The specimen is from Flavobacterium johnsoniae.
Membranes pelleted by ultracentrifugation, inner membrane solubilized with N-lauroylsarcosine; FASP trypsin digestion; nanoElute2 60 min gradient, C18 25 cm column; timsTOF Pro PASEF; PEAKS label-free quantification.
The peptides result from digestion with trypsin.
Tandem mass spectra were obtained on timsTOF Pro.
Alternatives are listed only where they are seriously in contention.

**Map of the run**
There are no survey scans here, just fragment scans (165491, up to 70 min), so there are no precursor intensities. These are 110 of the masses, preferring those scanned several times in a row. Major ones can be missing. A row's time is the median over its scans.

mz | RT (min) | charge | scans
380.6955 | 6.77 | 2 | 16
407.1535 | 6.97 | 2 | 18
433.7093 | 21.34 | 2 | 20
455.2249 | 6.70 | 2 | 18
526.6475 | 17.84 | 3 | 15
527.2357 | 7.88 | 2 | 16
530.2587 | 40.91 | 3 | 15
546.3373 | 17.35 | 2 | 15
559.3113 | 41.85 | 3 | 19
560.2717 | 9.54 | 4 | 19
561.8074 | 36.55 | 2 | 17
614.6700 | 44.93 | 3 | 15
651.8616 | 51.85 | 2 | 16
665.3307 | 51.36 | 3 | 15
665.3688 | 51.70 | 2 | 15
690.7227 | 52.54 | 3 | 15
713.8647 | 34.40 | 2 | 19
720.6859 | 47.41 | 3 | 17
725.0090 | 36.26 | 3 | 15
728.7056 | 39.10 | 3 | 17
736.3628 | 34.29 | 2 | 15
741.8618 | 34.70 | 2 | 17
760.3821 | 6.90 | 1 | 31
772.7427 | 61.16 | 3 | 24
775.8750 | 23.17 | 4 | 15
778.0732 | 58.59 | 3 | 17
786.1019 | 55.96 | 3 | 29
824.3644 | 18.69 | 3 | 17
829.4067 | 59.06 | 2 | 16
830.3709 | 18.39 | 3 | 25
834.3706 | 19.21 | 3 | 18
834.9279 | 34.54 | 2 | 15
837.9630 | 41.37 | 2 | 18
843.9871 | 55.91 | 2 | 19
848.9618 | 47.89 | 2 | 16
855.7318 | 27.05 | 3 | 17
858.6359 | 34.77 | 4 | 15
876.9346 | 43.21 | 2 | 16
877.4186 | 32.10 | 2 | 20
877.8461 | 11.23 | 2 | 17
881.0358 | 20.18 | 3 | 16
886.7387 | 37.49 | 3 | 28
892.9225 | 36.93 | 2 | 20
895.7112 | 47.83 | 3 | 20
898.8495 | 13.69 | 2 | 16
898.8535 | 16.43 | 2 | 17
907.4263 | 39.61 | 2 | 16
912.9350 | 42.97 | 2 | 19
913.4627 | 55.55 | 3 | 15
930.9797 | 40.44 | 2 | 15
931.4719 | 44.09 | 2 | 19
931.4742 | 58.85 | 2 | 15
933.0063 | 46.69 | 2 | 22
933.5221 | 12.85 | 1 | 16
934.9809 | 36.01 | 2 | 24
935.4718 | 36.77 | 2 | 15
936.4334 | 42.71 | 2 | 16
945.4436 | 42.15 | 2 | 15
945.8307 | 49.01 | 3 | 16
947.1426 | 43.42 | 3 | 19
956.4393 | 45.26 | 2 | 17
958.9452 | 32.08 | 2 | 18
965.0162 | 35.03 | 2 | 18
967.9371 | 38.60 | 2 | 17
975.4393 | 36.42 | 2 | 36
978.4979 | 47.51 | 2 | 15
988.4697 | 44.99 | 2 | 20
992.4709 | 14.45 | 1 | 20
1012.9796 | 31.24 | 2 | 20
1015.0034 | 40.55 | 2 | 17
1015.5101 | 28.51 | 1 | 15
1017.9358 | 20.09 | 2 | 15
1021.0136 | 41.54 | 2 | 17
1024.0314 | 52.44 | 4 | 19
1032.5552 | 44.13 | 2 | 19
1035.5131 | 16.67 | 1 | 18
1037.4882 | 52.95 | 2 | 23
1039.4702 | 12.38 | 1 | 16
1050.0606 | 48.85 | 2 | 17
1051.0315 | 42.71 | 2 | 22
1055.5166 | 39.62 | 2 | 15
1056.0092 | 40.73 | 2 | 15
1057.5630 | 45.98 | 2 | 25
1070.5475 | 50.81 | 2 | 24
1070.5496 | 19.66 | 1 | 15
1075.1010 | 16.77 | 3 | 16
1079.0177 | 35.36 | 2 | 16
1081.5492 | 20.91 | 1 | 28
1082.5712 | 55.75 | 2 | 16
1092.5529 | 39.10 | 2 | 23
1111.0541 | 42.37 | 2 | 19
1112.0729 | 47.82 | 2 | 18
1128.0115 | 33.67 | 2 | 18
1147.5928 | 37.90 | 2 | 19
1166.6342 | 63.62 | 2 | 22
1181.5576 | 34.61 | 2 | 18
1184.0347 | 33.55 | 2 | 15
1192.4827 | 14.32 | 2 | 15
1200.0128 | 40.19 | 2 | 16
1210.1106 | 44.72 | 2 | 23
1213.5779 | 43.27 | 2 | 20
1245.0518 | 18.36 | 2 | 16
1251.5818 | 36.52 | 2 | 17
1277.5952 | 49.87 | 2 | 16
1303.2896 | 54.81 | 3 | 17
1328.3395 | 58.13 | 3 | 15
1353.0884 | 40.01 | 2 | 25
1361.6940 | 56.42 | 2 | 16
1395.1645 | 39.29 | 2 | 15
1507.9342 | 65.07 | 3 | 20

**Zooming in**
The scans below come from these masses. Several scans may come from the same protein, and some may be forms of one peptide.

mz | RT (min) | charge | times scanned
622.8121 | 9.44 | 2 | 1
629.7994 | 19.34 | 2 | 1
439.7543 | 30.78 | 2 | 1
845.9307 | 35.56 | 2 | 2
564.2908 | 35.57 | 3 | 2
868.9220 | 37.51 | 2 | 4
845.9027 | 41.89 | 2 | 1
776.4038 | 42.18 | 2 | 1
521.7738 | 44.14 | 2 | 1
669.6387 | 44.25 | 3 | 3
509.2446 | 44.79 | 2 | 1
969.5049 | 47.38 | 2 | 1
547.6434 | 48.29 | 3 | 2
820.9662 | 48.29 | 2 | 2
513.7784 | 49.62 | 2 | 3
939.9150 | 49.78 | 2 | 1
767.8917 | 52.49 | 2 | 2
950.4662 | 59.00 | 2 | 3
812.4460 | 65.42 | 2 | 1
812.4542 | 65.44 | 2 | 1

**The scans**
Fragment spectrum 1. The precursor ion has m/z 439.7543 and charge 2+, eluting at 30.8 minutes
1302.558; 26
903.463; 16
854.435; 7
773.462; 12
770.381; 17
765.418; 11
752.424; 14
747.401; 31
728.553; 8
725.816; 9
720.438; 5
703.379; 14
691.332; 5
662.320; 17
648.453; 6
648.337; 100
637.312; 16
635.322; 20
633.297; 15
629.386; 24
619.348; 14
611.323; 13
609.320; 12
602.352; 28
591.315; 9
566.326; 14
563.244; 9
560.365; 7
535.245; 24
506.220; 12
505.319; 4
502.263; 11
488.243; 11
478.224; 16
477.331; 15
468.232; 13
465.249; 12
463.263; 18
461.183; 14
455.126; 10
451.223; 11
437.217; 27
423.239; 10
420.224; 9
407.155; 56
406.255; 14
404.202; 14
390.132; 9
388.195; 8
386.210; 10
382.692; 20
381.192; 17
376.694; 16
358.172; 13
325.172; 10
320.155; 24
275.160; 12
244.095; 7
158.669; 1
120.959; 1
Labelled peaks: 637.312 = y5, 765.418 = y6, 648.337 = b5, 747.401 = b6
Peptide: LKYQDVI - 0.75
Source protein: 1-acyl-sn-glycerol-3-phosphate acyltransferase (SAMN05444388_101670, A0A1M5H237), if the peptide is right

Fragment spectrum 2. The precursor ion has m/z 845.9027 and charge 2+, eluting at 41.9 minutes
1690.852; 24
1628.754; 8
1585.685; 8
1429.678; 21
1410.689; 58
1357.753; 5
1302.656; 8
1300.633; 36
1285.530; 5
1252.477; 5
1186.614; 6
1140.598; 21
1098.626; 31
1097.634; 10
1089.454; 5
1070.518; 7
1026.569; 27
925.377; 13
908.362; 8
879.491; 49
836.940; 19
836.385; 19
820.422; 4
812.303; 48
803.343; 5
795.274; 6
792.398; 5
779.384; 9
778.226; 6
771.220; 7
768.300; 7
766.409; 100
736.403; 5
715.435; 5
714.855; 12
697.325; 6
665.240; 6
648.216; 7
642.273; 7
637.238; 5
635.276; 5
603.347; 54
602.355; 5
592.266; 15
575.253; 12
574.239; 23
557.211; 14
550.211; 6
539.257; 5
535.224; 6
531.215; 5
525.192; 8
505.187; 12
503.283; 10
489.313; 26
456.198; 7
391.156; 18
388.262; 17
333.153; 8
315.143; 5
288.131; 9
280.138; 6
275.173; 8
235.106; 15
Labelled peaks: 275.173 = y2, 388.262 = y3, 603.347 = y5, 766.409 = y6, 879.491 = y7, 1026.569 = y8, 1140.598 = y9, 1300.633 = y10, 714.855 = y11++, 391.156 = b3, 665.240 = b5, 812.303 = b6, 925.377 = b7, 1410.689 = y11-H2O, 779.384 = y12-H2O++, 648.216 = b5-NH3, 795.274 = b6-NH3, 908.362 = b7-NH3, 1285.530 = b10-H2O, 235.106 = a2, 637.238 = a5, 550.211 = internal-FQC(+57.02)N
Peptide: DFQC(+57.02)NFIYNTIQK - 0.99
Source protein: 1-acyl-sn-glycerol-3-phosphate acyltransferase (SAMN05444388_101670, A0A1M5H237)
Further peaks fit a co-eluting peptide: ANFTGTPDGLIVIENK/2 at m/z 844.94, with 333.153 = b3, 503.283 = y4, 602.355 = y5, 715.435 = y6, 1186.614 = b12

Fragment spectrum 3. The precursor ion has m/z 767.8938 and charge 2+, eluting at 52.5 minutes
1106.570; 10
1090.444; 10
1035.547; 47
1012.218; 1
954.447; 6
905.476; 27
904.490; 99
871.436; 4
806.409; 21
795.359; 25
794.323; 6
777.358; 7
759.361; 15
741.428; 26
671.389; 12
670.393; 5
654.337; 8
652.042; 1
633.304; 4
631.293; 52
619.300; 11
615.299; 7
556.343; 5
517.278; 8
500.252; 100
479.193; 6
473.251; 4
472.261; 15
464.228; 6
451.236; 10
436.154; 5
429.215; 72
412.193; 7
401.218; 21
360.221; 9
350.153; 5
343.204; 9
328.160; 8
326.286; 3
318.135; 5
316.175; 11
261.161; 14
Labelled peaks: 360.221 = y3, 556.343 = y5, 670.393 = y6, 741.428 = y7, 904.490 = y8, 1106.570 = y10, 429.215 = b4, 500.252 = b5, 631.293 = b6, 401.218 = a4, 261.161 = internal-FL
Peptide: (-17.03)-QGFLAMYANPVVNK - 0.99
Source protein: 1-acyl-sn-glycerol-3-phosphate acyltransferase (SAMN05444388_101670, A0A1M5H237)

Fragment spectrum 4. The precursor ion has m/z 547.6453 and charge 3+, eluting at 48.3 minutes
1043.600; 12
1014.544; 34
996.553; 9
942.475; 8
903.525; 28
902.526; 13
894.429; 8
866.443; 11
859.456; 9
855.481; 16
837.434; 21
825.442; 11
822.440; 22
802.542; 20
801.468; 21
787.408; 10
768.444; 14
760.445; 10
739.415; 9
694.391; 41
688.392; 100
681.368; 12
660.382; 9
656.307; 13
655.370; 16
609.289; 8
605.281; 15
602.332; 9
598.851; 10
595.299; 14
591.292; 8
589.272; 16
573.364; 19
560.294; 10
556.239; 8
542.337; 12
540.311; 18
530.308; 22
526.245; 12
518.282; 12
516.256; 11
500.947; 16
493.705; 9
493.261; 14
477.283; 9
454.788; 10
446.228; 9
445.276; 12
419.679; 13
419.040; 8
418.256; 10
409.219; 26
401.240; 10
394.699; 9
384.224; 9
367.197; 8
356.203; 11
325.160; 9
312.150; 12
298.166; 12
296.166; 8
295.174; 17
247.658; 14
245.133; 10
Labelled peaks: 573.364 = y5, 688.392 = y6, 801.468 = y7, 401.240 = y7++, 902.526 = y8, 540.311 = b5, 739.415 = b7, 598.851 = y11-H2O++, 409.219 = b4-H2O, 384.224 = internal-QALA
Peptide: QVQALAQTIDDVVLK - 0.90
Source protein: 1-acyl-sn-glycerol-3-phosphate acyltransferase (SAMN05444388_101670, A0A1M5H237)

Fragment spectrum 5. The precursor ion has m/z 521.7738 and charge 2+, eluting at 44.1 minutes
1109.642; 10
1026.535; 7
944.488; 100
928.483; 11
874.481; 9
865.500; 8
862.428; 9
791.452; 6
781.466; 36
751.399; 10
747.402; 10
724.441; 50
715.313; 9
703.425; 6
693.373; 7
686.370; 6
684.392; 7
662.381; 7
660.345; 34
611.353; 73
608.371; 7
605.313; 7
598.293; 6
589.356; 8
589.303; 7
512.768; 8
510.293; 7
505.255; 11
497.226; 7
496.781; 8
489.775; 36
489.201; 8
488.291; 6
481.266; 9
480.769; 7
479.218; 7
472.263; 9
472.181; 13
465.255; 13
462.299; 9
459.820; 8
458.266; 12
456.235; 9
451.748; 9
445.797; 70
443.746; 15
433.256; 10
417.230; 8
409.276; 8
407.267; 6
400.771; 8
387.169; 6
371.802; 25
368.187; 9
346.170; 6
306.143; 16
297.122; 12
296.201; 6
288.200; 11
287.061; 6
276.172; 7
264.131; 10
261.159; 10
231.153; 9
Labelled peaks: 407.267 = y3, 611.353 = y5, 724.441 = y6, 781.466 = y7, 928.483 = y8, 276.172 = y2-H2O, 456.235 = y8-NH3++, 472.181 = b5-NH3, 489.775 = parent-CH4SO++, 512.768 = parent-H2O++
Peptide: NM(+15.99)GLGFLFK - 0.99
Source protein: DUF6787 domain-containing protein (SAMN05444388_105201, A0A1M5P1E3)

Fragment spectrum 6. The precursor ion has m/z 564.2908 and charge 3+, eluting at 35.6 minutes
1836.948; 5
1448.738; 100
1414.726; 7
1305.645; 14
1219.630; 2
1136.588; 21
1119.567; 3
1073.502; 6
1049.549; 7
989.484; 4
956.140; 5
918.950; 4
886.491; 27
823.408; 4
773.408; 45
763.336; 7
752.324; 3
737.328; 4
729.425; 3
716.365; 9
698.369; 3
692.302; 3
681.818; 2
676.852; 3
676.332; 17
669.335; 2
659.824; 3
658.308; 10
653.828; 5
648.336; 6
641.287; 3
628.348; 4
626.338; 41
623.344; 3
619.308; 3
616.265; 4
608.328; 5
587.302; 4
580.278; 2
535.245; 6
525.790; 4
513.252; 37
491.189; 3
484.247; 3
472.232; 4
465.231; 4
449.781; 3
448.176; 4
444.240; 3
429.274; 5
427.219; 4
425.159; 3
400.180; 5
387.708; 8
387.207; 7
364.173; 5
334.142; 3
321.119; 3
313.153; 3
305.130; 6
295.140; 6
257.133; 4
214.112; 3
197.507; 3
Labelled peaks: 513.252 = y4, 257.133 = y4++, 626.338 = y5, 773.408 = y6, 387.207 = y6++, 886.491 = y7, 1049.549 = y8, 1136.588 = y9, 619.308 = y10++, 676.332 = y11++, 1448.738 = y12, 608.328 = y5-H2O, 1119.567 = y9-NH3, 1219.630 = y10-H2O, 716.365 = y12-NH3++, 295.140 = internal-PNT-H2O, 313.153 = internal-PNT
Peptide: LEPNTSYLFISNHR - 0.99
Source protein: 1-acyl-sn-glycerol-3-phosphate acyltransferase (SAMN05444388_101670, A0A1M5H237)

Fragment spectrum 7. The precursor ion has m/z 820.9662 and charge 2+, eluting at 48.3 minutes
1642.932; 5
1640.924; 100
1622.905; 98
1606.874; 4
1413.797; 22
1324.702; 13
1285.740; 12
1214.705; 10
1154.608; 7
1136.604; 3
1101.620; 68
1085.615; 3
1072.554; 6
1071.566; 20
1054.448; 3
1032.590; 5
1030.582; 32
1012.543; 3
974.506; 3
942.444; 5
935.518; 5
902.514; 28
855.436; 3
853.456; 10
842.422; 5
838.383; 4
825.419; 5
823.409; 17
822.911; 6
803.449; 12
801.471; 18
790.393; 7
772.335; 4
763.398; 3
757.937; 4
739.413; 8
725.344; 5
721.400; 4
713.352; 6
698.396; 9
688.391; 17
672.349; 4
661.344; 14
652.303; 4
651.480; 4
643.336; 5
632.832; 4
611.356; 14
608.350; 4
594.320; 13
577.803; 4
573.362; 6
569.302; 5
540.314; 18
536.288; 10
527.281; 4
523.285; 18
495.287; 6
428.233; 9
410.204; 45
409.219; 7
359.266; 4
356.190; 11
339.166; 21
Same neutral mass as scan 4, in a different charge state and at about the same time. The peaks in common include that scan's b5, b7, y5, y6, y7 and y8.
Labelled peaks: 359.266 = y3, 573.362 = y5, 688.391 = y6, 801.471 = y7, 902.514 = y8, 1030.582 = y9, 1101.620 = y10, 1214.705 = y11, 1285.740 = y12, 1413.797 = y13, 356.190 = b3, 540.314 = b5, 611.356 = b6, 739.413 = b7, 698.396 = y13-H2O++, 339.166 = b3-NH3, 409.219 = b4-H2O, 410.204 = b4-NH3, 523.285 = b5-NH3, 594.320 = b6-NH3, 721.400 = b7-H2O, 1640.924 = parent
Peptide: QVQALAQTIDDVVLK - 0.99
Source protein: 1-acyl-sn-glycerol-3-phosphate acyltransferase (SAMN05444388_101670, A0A1M5H237)

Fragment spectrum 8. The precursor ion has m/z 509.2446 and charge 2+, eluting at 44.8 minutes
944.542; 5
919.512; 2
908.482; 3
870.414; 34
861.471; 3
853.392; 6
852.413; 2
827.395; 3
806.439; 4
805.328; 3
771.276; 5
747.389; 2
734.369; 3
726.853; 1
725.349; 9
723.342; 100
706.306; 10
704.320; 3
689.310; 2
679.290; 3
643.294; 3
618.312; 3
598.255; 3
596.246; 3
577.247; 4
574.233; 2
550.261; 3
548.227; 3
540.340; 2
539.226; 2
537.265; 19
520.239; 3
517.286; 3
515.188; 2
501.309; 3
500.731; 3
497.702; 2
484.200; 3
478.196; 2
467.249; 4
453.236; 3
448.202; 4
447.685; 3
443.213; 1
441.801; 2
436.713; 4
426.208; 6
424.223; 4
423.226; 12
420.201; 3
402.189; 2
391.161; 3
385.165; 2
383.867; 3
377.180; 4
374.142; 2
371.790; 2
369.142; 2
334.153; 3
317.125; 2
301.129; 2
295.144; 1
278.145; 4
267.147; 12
Labelled peaks: 423.226 = y3, 537.265 = y4, 723.342 = y5, 870.414 = y6, 295.144 = b2, 520.239 = y4-NH3, 852.413 = y6-H2O, 853.392 = y6-NH3, 577.247 = b4-H2O, 267.147 = a2, 453.236 = a3, 500.731 = parent-NH3++, 301.129 = internal-WN, 334.153 = internal-FW, 391.161 = internal-NFE
Peptide: FFWNFEK - 0.99
Source protein: DUF6787 domain-containing protein (SAMN05444388_105201, A0A1M5P1E3)

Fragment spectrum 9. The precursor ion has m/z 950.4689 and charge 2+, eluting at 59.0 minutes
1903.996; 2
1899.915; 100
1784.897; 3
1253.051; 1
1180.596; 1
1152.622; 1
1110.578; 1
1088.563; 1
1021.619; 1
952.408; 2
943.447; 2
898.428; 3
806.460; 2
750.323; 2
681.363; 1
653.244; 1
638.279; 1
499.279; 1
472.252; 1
Labelled peaks: 806.460 = y8, 1784.897 = y16, 1899.915 = parent
Peptide: DKNEDFMTILSGIMGTK - 0.60
Source protein: 1-acyl-sn-glycerol-3-phosphate acyltransferase (SAMN05444388_101670, A0A1M5H237), if the peptide is right

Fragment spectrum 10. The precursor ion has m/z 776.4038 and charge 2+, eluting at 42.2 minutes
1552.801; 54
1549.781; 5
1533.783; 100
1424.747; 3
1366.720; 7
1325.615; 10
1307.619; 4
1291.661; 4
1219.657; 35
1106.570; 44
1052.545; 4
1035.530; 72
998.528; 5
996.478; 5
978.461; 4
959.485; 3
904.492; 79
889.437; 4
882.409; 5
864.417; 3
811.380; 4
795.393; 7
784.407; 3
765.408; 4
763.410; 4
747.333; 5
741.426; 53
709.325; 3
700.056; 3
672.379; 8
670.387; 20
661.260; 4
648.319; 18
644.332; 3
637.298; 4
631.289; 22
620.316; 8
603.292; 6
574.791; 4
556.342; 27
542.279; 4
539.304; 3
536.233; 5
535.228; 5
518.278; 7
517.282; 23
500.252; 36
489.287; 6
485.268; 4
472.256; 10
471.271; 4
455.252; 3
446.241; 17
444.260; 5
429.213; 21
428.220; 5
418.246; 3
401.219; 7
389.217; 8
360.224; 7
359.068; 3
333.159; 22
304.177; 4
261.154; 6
Relative to scan 3, the neutral mass is about 17.02 Da heavier. Shared peaks include that scan's y3, y5, y6, y7, y8 and y10. Shifted by that mass: scan 3's b4 to 446.241, b5 to 517.282, b6 to 648.319.
Labelled peaks: 261.154 = y2, 360.224 = y3, 556.342 = y5, 670.387 = y6, 741.426 = y7, 904.492 = y8, 1035.530 = y9, 518.278 = y9++, 1106.570 = y10, 1219.657 = y11, 1366.720 = y12, 333.159 = b3, 446.241 = b4, 517.282 = b5, 648.319 = b6, 811.380 = b7, 882.409 = b8, 996.478 = b9, 1291.661 = b12, 429.213 = b4-NH3, 500.252 = b5-NH3, 631.289 = b6-NH3, 864.417 = b8-H2O, 978.461 = b9-H2O, 418.246 = a4, 489.287 = a5, 389.217 = internal-GFLA
Peptide: QGFLAMYANPVVNK - 0.99
Source protein: 1-acyl-sn-glycerol-3-phosphate acyltransferase (SAMN05444388_101670, A0A1M5H237)

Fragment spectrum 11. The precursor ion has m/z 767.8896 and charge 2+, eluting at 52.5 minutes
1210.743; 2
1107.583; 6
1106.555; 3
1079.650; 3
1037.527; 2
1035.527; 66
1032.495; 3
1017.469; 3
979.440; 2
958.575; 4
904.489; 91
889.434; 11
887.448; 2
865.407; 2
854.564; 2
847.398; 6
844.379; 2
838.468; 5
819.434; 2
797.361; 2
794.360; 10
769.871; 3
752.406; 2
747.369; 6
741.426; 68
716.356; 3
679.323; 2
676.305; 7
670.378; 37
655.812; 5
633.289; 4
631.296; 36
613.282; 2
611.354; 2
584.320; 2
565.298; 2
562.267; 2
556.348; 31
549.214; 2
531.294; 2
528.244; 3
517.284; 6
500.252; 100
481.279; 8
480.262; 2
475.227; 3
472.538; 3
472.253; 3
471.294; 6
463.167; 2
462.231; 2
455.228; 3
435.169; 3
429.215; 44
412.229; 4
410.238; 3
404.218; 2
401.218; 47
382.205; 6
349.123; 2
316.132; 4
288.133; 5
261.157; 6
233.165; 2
The same precursor as scan 3 and at about the same time. Shared peaks include that scan's b4, b5, b6, y5, y6, y7, y8 and y10.
Labelled peaks: 261.157 = y2, 556.348 = y5, 670.378 = y6, 741.426 = y7, 904.489 = y8, 1035.527 = y9, 1106.555 = y10, 316.132 = b3, 429.215 = b4, 500.252 = b5, 631.296 = b6, 794.360 = b7, 865.407 = b8, 979.440 = b9, 887.448 = y8-NH3, 613.282 = b6-H2O, 288.133 = a3, 401.218 = a4
Peptide: (-17.03)-QGFLAMYANPVVNK - 0.99
Source protein: 1-acyl-sn-glycerol-3-phosphate acyltransferase (SAMN05444388_101670, A0A1M5H237)

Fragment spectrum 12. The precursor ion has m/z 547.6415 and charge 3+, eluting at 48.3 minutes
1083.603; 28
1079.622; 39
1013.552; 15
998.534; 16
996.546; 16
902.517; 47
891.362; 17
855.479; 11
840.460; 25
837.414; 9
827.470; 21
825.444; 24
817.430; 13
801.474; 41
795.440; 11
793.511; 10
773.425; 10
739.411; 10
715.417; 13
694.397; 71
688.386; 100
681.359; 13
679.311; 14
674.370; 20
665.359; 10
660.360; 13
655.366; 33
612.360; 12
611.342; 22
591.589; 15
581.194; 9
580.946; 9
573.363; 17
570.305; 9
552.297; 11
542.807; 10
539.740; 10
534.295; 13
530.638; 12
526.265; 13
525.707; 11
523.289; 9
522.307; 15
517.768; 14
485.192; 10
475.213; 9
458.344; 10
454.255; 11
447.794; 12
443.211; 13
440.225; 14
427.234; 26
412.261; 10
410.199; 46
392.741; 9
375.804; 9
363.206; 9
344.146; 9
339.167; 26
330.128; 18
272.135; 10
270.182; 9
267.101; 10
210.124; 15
Same precursor as scan 4 and at about the same time. Recurring here: that scan's b7, y5, y6, y7 and y8.
Labelled peaks: 573.363 = y5, 688.386 = y6, 801.474 = y7, 902.517 = y8, 427.234 = b4, 611.342 = b6, 739.411 = b7, 840.460 = b8, 1013.552 = y9-NH3, 1083.603 = y10-H2O, 542.807 = y10-NH3++, 210.124 = b2-H2O, 339.167 = b3-NH3, 410.199 = b4-NH3, 522.307 = b5-H2O, 523.289 = b5-NH3, 330.128 = internal-DDV, 344.146 = internal-IDD
Peptide: QVQALAQTIDDVVLK - 0.90
Source protein: 1-acyl-sn-glycerol-3-phosphate acyltransferase (SAMN05444388_101670, A0A1M5H237)

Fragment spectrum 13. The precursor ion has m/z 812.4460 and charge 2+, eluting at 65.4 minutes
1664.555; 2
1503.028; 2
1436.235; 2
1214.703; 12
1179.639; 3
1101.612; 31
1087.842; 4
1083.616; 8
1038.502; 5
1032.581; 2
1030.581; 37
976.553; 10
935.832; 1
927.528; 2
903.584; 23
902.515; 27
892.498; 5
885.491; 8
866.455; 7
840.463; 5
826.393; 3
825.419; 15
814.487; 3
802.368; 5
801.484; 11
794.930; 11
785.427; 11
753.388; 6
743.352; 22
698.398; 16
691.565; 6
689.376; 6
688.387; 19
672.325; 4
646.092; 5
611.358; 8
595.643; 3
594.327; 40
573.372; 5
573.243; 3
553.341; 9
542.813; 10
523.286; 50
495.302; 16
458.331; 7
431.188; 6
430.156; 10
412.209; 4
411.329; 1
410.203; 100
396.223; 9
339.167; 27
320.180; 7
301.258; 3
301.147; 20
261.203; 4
Compared with scan 12, the neutral mass is about 17.03 Da lighter. The peaks in common include that scan's y5, y6, y7 and y8. Moved by the same mass: scan 12's b4 to 410.203, b6 to 594.327.
Labelled peaks: 458.331 = y4, 573.372 = y5, 688.387 = y6, 801.484 = y7, 902.515 = y8, 1030.581 = y9, 1101.612 = y10, 1214.703 = y11, 339.167 = b3, 410.203 = b4, 523.286 = b5, 594.327 = b6, 885.491 = y8-NH3, 1083.616 = y10-H2O, 698.398 = y13-H2O++
Peptide: (-17.03)-QVQALAQTIDDVVLK - 0.99
Source protein: 1-acyl-sn-glycerol-3-phosphate acyltransferase (SAMN05444388_101670, A0A1M5H237)

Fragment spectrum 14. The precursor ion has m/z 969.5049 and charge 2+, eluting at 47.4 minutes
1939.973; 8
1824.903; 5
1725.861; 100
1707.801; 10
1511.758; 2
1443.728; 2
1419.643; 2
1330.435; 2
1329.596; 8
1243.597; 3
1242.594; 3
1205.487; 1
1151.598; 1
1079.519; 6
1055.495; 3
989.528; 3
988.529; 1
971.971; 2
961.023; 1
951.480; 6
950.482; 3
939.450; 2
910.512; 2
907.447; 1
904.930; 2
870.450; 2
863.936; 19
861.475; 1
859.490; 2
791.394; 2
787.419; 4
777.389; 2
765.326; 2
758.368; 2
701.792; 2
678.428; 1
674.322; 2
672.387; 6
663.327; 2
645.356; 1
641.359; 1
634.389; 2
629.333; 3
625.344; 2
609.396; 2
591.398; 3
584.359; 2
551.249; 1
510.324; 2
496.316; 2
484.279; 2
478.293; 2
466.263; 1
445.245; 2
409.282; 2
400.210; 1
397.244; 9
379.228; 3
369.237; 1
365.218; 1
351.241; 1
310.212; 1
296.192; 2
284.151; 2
Labelled peaks: 672.387 = y6, 787.419 = y7, 950.482 = y8, 1079.519 = y9, 1242.594 = y10, 1329.596 = y11, 1725.861 = y15, 1824.903 = y16, 310.212 = b3, 409.282 = b4, 496.316 = b5, 609.396 = b6, 859.490 = b8, 988.529 = b9, 1151.598 = b10, 478.293 = b5-H2O, 591.398 = b6-H2O, 678.428 = b7-H2O, 397.244 = internal-PVSI, 484.279 = internal-PVSIS, 1243.597 = y10 iso1
Peptide: IVPVSISYEYDPTDVLK - 0.99
Source protein: 1-acyl-sn-glycerol-3-phosphate acyltransferase (SAMN05444388_101670, A0A1M5H237)

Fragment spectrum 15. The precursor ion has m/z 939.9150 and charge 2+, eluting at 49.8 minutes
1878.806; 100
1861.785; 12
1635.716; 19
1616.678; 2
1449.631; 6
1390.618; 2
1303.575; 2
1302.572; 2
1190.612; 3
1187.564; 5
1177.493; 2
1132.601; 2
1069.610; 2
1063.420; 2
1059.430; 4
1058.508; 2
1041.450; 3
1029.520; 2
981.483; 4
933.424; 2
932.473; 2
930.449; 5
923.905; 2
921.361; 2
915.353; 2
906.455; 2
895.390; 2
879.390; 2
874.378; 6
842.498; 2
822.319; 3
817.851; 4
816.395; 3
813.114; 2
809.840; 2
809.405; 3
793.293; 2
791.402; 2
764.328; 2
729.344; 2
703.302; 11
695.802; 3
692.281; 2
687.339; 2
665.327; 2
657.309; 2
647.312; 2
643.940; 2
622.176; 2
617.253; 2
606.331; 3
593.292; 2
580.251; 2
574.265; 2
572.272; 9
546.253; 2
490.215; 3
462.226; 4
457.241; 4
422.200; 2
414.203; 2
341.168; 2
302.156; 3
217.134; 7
Labelled peaks: 457.241 = y3, 572.272 = y4, 703.302 = y5, 816.395 = y6, 930.449 = y7, 1058.508 = y8, 1302.572 = y10, 817.851 = y14++, 874.378 = y15++, 302.156 = b3, 490.215 = b5, 692.281 = b7, 1063.420 = b10, 1616.678 = y14-H2O, 217.134 = a2, 1878.806 = parent, 1303.575 = y10 iso1
Peptide: MIGMGSDEQNLMDYFK - 0.99
Source protein: 1-acyl-sn-glycerol-3-phosphate acyltransferase (SAMN05444388_101670, A0A1M5H237)

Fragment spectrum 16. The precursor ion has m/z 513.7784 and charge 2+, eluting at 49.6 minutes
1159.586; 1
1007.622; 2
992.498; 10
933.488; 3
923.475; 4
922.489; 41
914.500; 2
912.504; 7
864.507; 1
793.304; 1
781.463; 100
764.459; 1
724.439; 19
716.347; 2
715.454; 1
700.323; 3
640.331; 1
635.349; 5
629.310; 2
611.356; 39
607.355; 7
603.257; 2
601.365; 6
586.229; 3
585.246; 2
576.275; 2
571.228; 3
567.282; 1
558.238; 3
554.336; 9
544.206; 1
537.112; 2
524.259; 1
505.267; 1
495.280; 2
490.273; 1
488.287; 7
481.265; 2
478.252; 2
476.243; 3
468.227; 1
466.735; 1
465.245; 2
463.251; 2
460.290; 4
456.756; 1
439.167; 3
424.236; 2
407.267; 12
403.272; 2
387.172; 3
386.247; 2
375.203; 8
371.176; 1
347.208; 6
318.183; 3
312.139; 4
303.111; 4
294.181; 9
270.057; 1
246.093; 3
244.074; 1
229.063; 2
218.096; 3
Against scan 5, this peptide measures about 15.99 Da lighter. The peaks in common include that scan's y3, y5, y6 and y7. Moved by the same mass: that scan's y8 to 912.504.
Labelled peaks: 294.181 = y2, 407.267 = y3, 554.336 = y4, 611.356 = y5, 724.439 = y6, 781.463 = y7, 912.504 = y8, 456.756 = y8++, 246.093 = b2, 303.111 = b3, 229.063 = b2-NH3, 603.257 = b6-NH3, 716.347 = b7-NH3, 218.096 = a2, 505.267 = parent-NH3++, 318.183 = internal-LGF, 375.203 = internal-GLGF
Peptide: NMGLGFLFK - 0.99
Source protein: DUF6787 domain-containing protein (SAMN05444388_105201, A0A1M5P1E3)

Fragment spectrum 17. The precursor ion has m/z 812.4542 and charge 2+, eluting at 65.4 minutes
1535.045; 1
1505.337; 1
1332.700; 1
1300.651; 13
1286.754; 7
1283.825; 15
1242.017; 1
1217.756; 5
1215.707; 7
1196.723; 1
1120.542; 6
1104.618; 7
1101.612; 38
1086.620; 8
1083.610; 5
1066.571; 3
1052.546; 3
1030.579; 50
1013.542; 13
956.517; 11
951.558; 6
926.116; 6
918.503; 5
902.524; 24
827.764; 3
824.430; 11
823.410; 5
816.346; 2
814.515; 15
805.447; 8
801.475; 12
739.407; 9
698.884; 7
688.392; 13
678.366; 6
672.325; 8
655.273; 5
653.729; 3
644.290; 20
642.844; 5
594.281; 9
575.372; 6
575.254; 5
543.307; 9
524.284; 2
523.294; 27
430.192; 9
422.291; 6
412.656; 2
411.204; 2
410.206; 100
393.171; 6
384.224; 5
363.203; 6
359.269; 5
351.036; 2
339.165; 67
Same precursor as scan 13 and at about the same time. Recurring here: that scan's b3, b4, b5, y6, y7, y8, y9 and y10.
Labelled peaks: 359.269 = y3, 688.392 = y6, 801.475 = y7, 902.524 = y8, 1030.579 = y9, 1101.612 = y10, 339.165 = b3, 410.206 = b4, 523.294 = b5, 1013.542 = y9-NH3, 1083.610 = y10-H2O, 698.884 = y13-NH3++, 393.171 = b4-NH3, 918.503 = b9-H2O, 384.224 = internal-QALA
Peptide: (-17.03)-QVQALAQTIDDVVLK - 0.99
Source protein: 1-acyl-sn-glycerol-3-phosphate acyltransferase (SAMN05444388_101670, A0A1M5H237)

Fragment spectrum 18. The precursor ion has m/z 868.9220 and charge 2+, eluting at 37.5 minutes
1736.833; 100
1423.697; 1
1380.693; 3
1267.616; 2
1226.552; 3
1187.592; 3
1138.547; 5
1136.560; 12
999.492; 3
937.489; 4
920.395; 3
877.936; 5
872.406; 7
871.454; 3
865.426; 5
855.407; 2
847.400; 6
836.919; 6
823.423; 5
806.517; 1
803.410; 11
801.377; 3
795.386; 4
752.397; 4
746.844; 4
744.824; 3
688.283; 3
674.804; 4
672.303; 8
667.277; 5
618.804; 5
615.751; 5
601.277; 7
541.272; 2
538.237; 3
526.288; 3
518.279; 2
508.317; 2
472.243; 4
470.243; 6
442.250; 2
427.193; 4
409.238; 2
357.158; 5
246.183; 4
Labelled peaks: 246.183 = y2, 409.238 = y3, 508.317 = y4, 865.426 = y7, 1136.560 = y10, 1267.616 = y11, 1380.693 = y12, 803.410 = y14++, 357.158 = b3, 470.243 = b4, 601.277 = b5, 801.377 = b7, 872.406 = b8, 442.250 = a4
Peptide: MPQLMAEANNEVYVK - 0.99
Source protein: 1-acyl-sn-glycerol-3-phosphate acyltransferase (SAMN05444388_101670, A0A1M5H237)

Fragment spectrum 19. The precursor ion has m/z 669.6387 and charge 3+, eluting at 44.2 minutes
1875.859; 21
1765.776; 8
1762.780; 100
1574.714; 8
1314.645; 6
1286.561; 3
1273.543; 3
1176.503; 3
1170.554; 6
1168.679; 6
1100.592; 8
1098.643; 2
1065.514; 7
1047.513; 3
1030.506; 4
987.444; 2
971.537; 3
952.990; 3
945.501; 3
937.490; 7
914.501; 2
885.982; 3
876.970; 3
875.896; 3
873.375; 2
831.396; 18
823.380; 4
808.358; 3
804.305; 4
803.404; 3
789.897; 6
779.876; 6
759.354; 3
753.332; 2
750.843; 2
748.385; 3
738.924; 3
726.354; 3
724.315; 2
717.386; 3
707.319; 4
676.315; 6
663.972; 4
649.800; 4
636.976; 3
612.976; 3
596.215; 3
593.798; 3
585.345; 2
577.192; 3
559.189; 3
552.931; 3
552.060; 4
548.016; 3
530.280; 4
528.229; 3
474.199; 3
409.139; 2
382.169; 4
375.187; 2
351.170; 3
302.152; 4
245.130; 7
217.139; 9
Labelled peaks: 585.345 = y4, 831.396 = y6, 593.798 = y9++, 759.354 = y12++, 1574.714 = y13, 1762.780 = y15, 1875.859 = y16, 245.130 = b2, 302.152 = b3, 1176.503 = b11, 649.800 = y10-NH3++, 707.319 = y11-NH3++, 750.843 = y12-NH3++, 873.375 = y15-NH3++, 217.139 = a2, 663.972 = parent-NH3+++, 474.199 = internal-NLMD
Peptide: MIGMGSDEQNLMDYFKK - 0.99
Source protein: 1-acyl-sn-glycerol-3-phosphate acyltransferase (SAMN05444388_101670, A0A1M5H237)

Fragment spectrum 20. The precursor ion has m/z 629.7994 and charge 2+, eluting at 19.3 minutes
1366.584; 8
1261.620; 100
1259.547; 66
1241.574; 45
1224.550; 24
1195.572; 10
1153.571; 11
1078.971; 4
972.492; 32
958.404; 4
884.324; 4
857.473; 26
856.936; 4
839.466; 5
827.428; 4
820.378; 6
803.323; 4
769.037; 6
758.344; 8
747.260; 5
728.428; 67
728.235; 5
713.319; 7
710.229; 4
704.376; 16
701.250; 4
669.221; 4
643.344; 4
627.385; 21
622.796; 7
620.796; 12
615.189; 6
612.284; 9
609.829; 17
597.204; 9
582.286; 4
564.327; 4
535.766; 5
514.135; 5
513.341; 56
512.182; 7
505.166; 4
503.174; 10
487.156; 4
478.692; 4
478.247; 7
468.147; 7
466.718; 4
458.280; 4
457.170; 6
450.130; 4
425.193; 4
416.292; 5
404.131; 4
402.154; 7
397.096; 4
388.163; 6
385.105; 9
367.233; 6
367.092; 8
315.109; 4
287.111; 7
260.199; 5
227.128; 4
Labelled peaks: 260.199 = y2, 416.292 = y4, 513.341 = y5, 627.385 = y6, 728.428 = y7, 857.473 = y8, 972.492 = y9, 839.466 = y8-H2O, 478.247 = y9-NH3++, 385.105 = b4-NH3, 514.135 = b5-NH3, 615.189 = b6-NH3, 728.235 = b7-H2O, 620.796 = parent-H2O++, 367.233 = internal-PGVL
Peptide: DGNDETNPGVLK - 0.99
Source protein: 1-acyl-sn-glycerol-3-phosphate acyltransferase (SAMN05444388_101670, A0A1M5H237)

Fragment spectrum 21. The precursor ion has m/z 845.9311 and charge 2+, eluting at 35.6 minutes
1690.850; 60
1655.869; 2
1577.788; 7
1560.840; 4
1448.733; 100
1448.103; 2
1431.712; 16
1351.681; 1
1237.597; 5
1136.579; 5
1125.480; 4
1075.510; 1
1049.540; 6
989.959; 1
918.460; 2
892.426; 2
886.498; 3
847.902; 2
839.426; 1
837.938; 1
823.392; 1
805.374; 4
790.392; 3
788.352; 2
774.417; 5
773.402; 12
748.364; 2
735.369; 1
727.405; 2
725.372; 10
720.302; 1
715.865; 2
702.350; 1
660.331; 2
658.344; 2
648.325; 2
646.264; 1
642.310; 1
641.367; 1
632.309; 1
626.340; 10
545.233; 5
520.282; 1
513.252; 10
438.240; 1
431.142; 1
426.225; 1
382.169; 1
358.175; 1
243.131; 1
Same neutral mass as scan 6, in a different charge state and at about the same time. Shared peaks include scan 6's y4, y5, y6, y7, y8, y9 and y12.
Labelled peaks: 426.225 = y3, 513.252 = y4, 626.340 = y5, 773.402 = y6, 886.498 = y7, 1049.540 = y8, 1136.579 = y9, 1351.681 = y11, 1448.733 = y12, 1577.788 = y13, 243.131 = b2, 642.310 = b6, 805.374 = b7, 918.460 = b8, 1431.712 = y12-NH3, 715.865 = y12-H2O++, 788.352 = b7-NH3, 1690.850 = parent
Peptide: LEPNTSYLFISNHR - 0.99
Source protein: 1-acyl-sn-glycerol-3-phosphate acyltransferase (SAMN05444388_101670, A0A1M5H237)

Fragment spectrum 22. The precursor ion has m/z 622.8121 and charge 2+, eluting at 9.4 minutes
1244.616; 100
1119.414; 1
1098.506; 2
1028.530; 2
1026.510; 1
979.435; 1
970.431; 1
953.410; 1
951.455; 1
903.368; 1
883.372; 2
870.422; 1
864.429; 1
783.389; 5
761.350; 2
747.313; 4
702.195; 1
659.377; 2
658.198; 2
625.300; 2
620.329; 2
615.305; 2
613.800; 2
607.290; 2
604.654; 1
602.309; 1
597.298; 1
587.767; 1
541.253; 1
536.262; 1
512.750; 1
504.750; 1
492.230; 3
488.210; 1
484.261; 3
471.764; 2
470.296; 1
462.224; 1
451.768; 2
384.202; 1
Labelled peaks: 492.230 = y4, 620.329 = y5, 783.389 = y6, 1026.510 = y8, 625.300 = b5, 1098.506 = b9, 602.309 = y5-H2O, 504.750 = y8-H2O++, 607.290 = b5-H2O, 864.429 = b7-H2O, 951.455 = b8-H2O, 613.800 = parent-H2O++, 1244.616 = parent
Peptide: FADKYKESEK - 0.90
Source protein: 1-acyl-sn-glycerol-3-phosphate acyltransferase (SAMN05444388_101670, A0A1M5H237)

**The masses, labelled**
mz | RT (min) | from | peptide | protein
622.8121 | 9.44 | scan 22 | FADKYKESEK | 1-acyl-sn-glycerol-3-phosphate acyltransferase (A0A1M5H237)
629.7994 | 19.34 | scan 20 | DGNDETNPGVLK | 1-acyl-sn-glycerol-3-phosphate acyltransferase (A0A1M5H237)
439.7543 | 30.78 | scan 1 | LKYQDVI (uncertain) | 1-acyl-sn-glycerol-3-phosphate acyltransferase (A0A1M5H237), if the peptide is right
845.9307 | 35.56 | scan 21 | LEPNTSYLFISNHR | 1-acyl-sn-glycerol-3-phosphate acyltransferase (A0A1M5H237)
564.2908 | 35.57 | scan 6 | LEPNTSYLFISNHR | 1-acyl-sn-glycerol-3-phosphate acyltransferase (A0A1M5H237)
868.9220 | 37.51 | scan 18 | MPQLMAEANNEVYVK | 1-acyl-sn-glycerol-3-phosphate acyltransferase (A0A1M5H237)
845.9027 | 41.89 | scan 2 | DFQC(+57.02)NFIYNTIQK | 1-acyl-sn-glycerol-3-phosphate acyltransferase (A0A1M5H237)
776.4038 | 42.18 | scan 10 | QGFLAMYANPVVNK | 1-acyl-sn-glycerol-3-phosphate acyltransferase (A0A1M5H237)
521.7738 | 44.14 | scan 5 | NM(+15.99)GLGFLFK | DUF6787 domain-containing protein (A0A1M5P1E3)
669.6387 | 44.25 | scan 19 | MIGMGSDEQNLMDYFKK | 1-acyl-sn-glycerol-3-phosphate acyltransferase (A0A1M5H237)
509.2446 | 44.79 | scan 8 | FFWNFEK | DUF6787 domain-containing protein (A0A1M5P1E3)
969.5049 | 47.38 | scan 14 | IVPVSISYEYDPTDVLK | 1-acyl-sn-glycerol-3-phosphate acyltransferase (A0A1M5H237)
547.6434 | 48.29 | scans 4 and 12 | QVQALAQTIDDVVLK | 1-acyl-sn-glycerol-3-phosphate acyltransferase (A0A1M5H237)
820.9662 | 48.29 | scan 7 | QVQALAQTIDDVVLK | 1-acyl-sn-glycerol-3-phosphate acyltransferase (A0A1M5H237)
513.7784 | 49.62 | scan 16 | NMGLGFLFK | DUF6787 domain-containing protein (A0A1M5P1E3)
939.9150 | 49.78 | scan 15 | MIGMGSDEQNLMDYFK | 1-acyl-sn-glycerol-3-phosphate acyltransferase (A0A1M5H237)
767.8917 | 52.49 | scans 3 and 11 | (-17.03)-QGFLAMYANPVVNK | 1-acyl-sn-glycerol-3-phosphate acyltransferase (A0A1M5H237)
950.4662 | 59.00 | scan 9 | DKNEDFMTILSGIMGTK (uncertain) | 1-acyl-sn-glycerol-3-phosphate acyltransferase (A0A1M5H237), if the peptide is right
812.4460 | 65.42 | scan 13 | (-17.03)-QVQALAQTIDDVVLK | 1-acyl-sn-glycerol-3-phosphate acyltransferase (A0A1M5H237)
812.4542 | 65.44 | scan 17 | (-17.03)-QVQALAQTIDDVVLK | 1-acyl-sn-glycerol-3-phosphate acyltransferase (A0A1M5H237)

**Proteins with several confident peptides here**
- Scans 2, 3, 4, 6, 7, 10, 11, 12, 13, 14, 15, 17, 18, 19, 20, 21 and 22: 10 peptides of 1-acyl-sn-glycerol-3-phosphate acyltransferase (SAMN05444388_101670, A0A1M5H237). These scans cover residues 56-68, 85-98, 187-215, 218-249, 294-308, 329-338 and 358-371 of its 378 residues. Scans 1 and 9 may belong here too.
- Scans 5, 8 and 16: 2 peptides of DUF6787 domain-containing protein (SAMN05444388_105201, A0A1M5P1E3). These scans cover residues 80-86 and 91-99 of its 105 residues.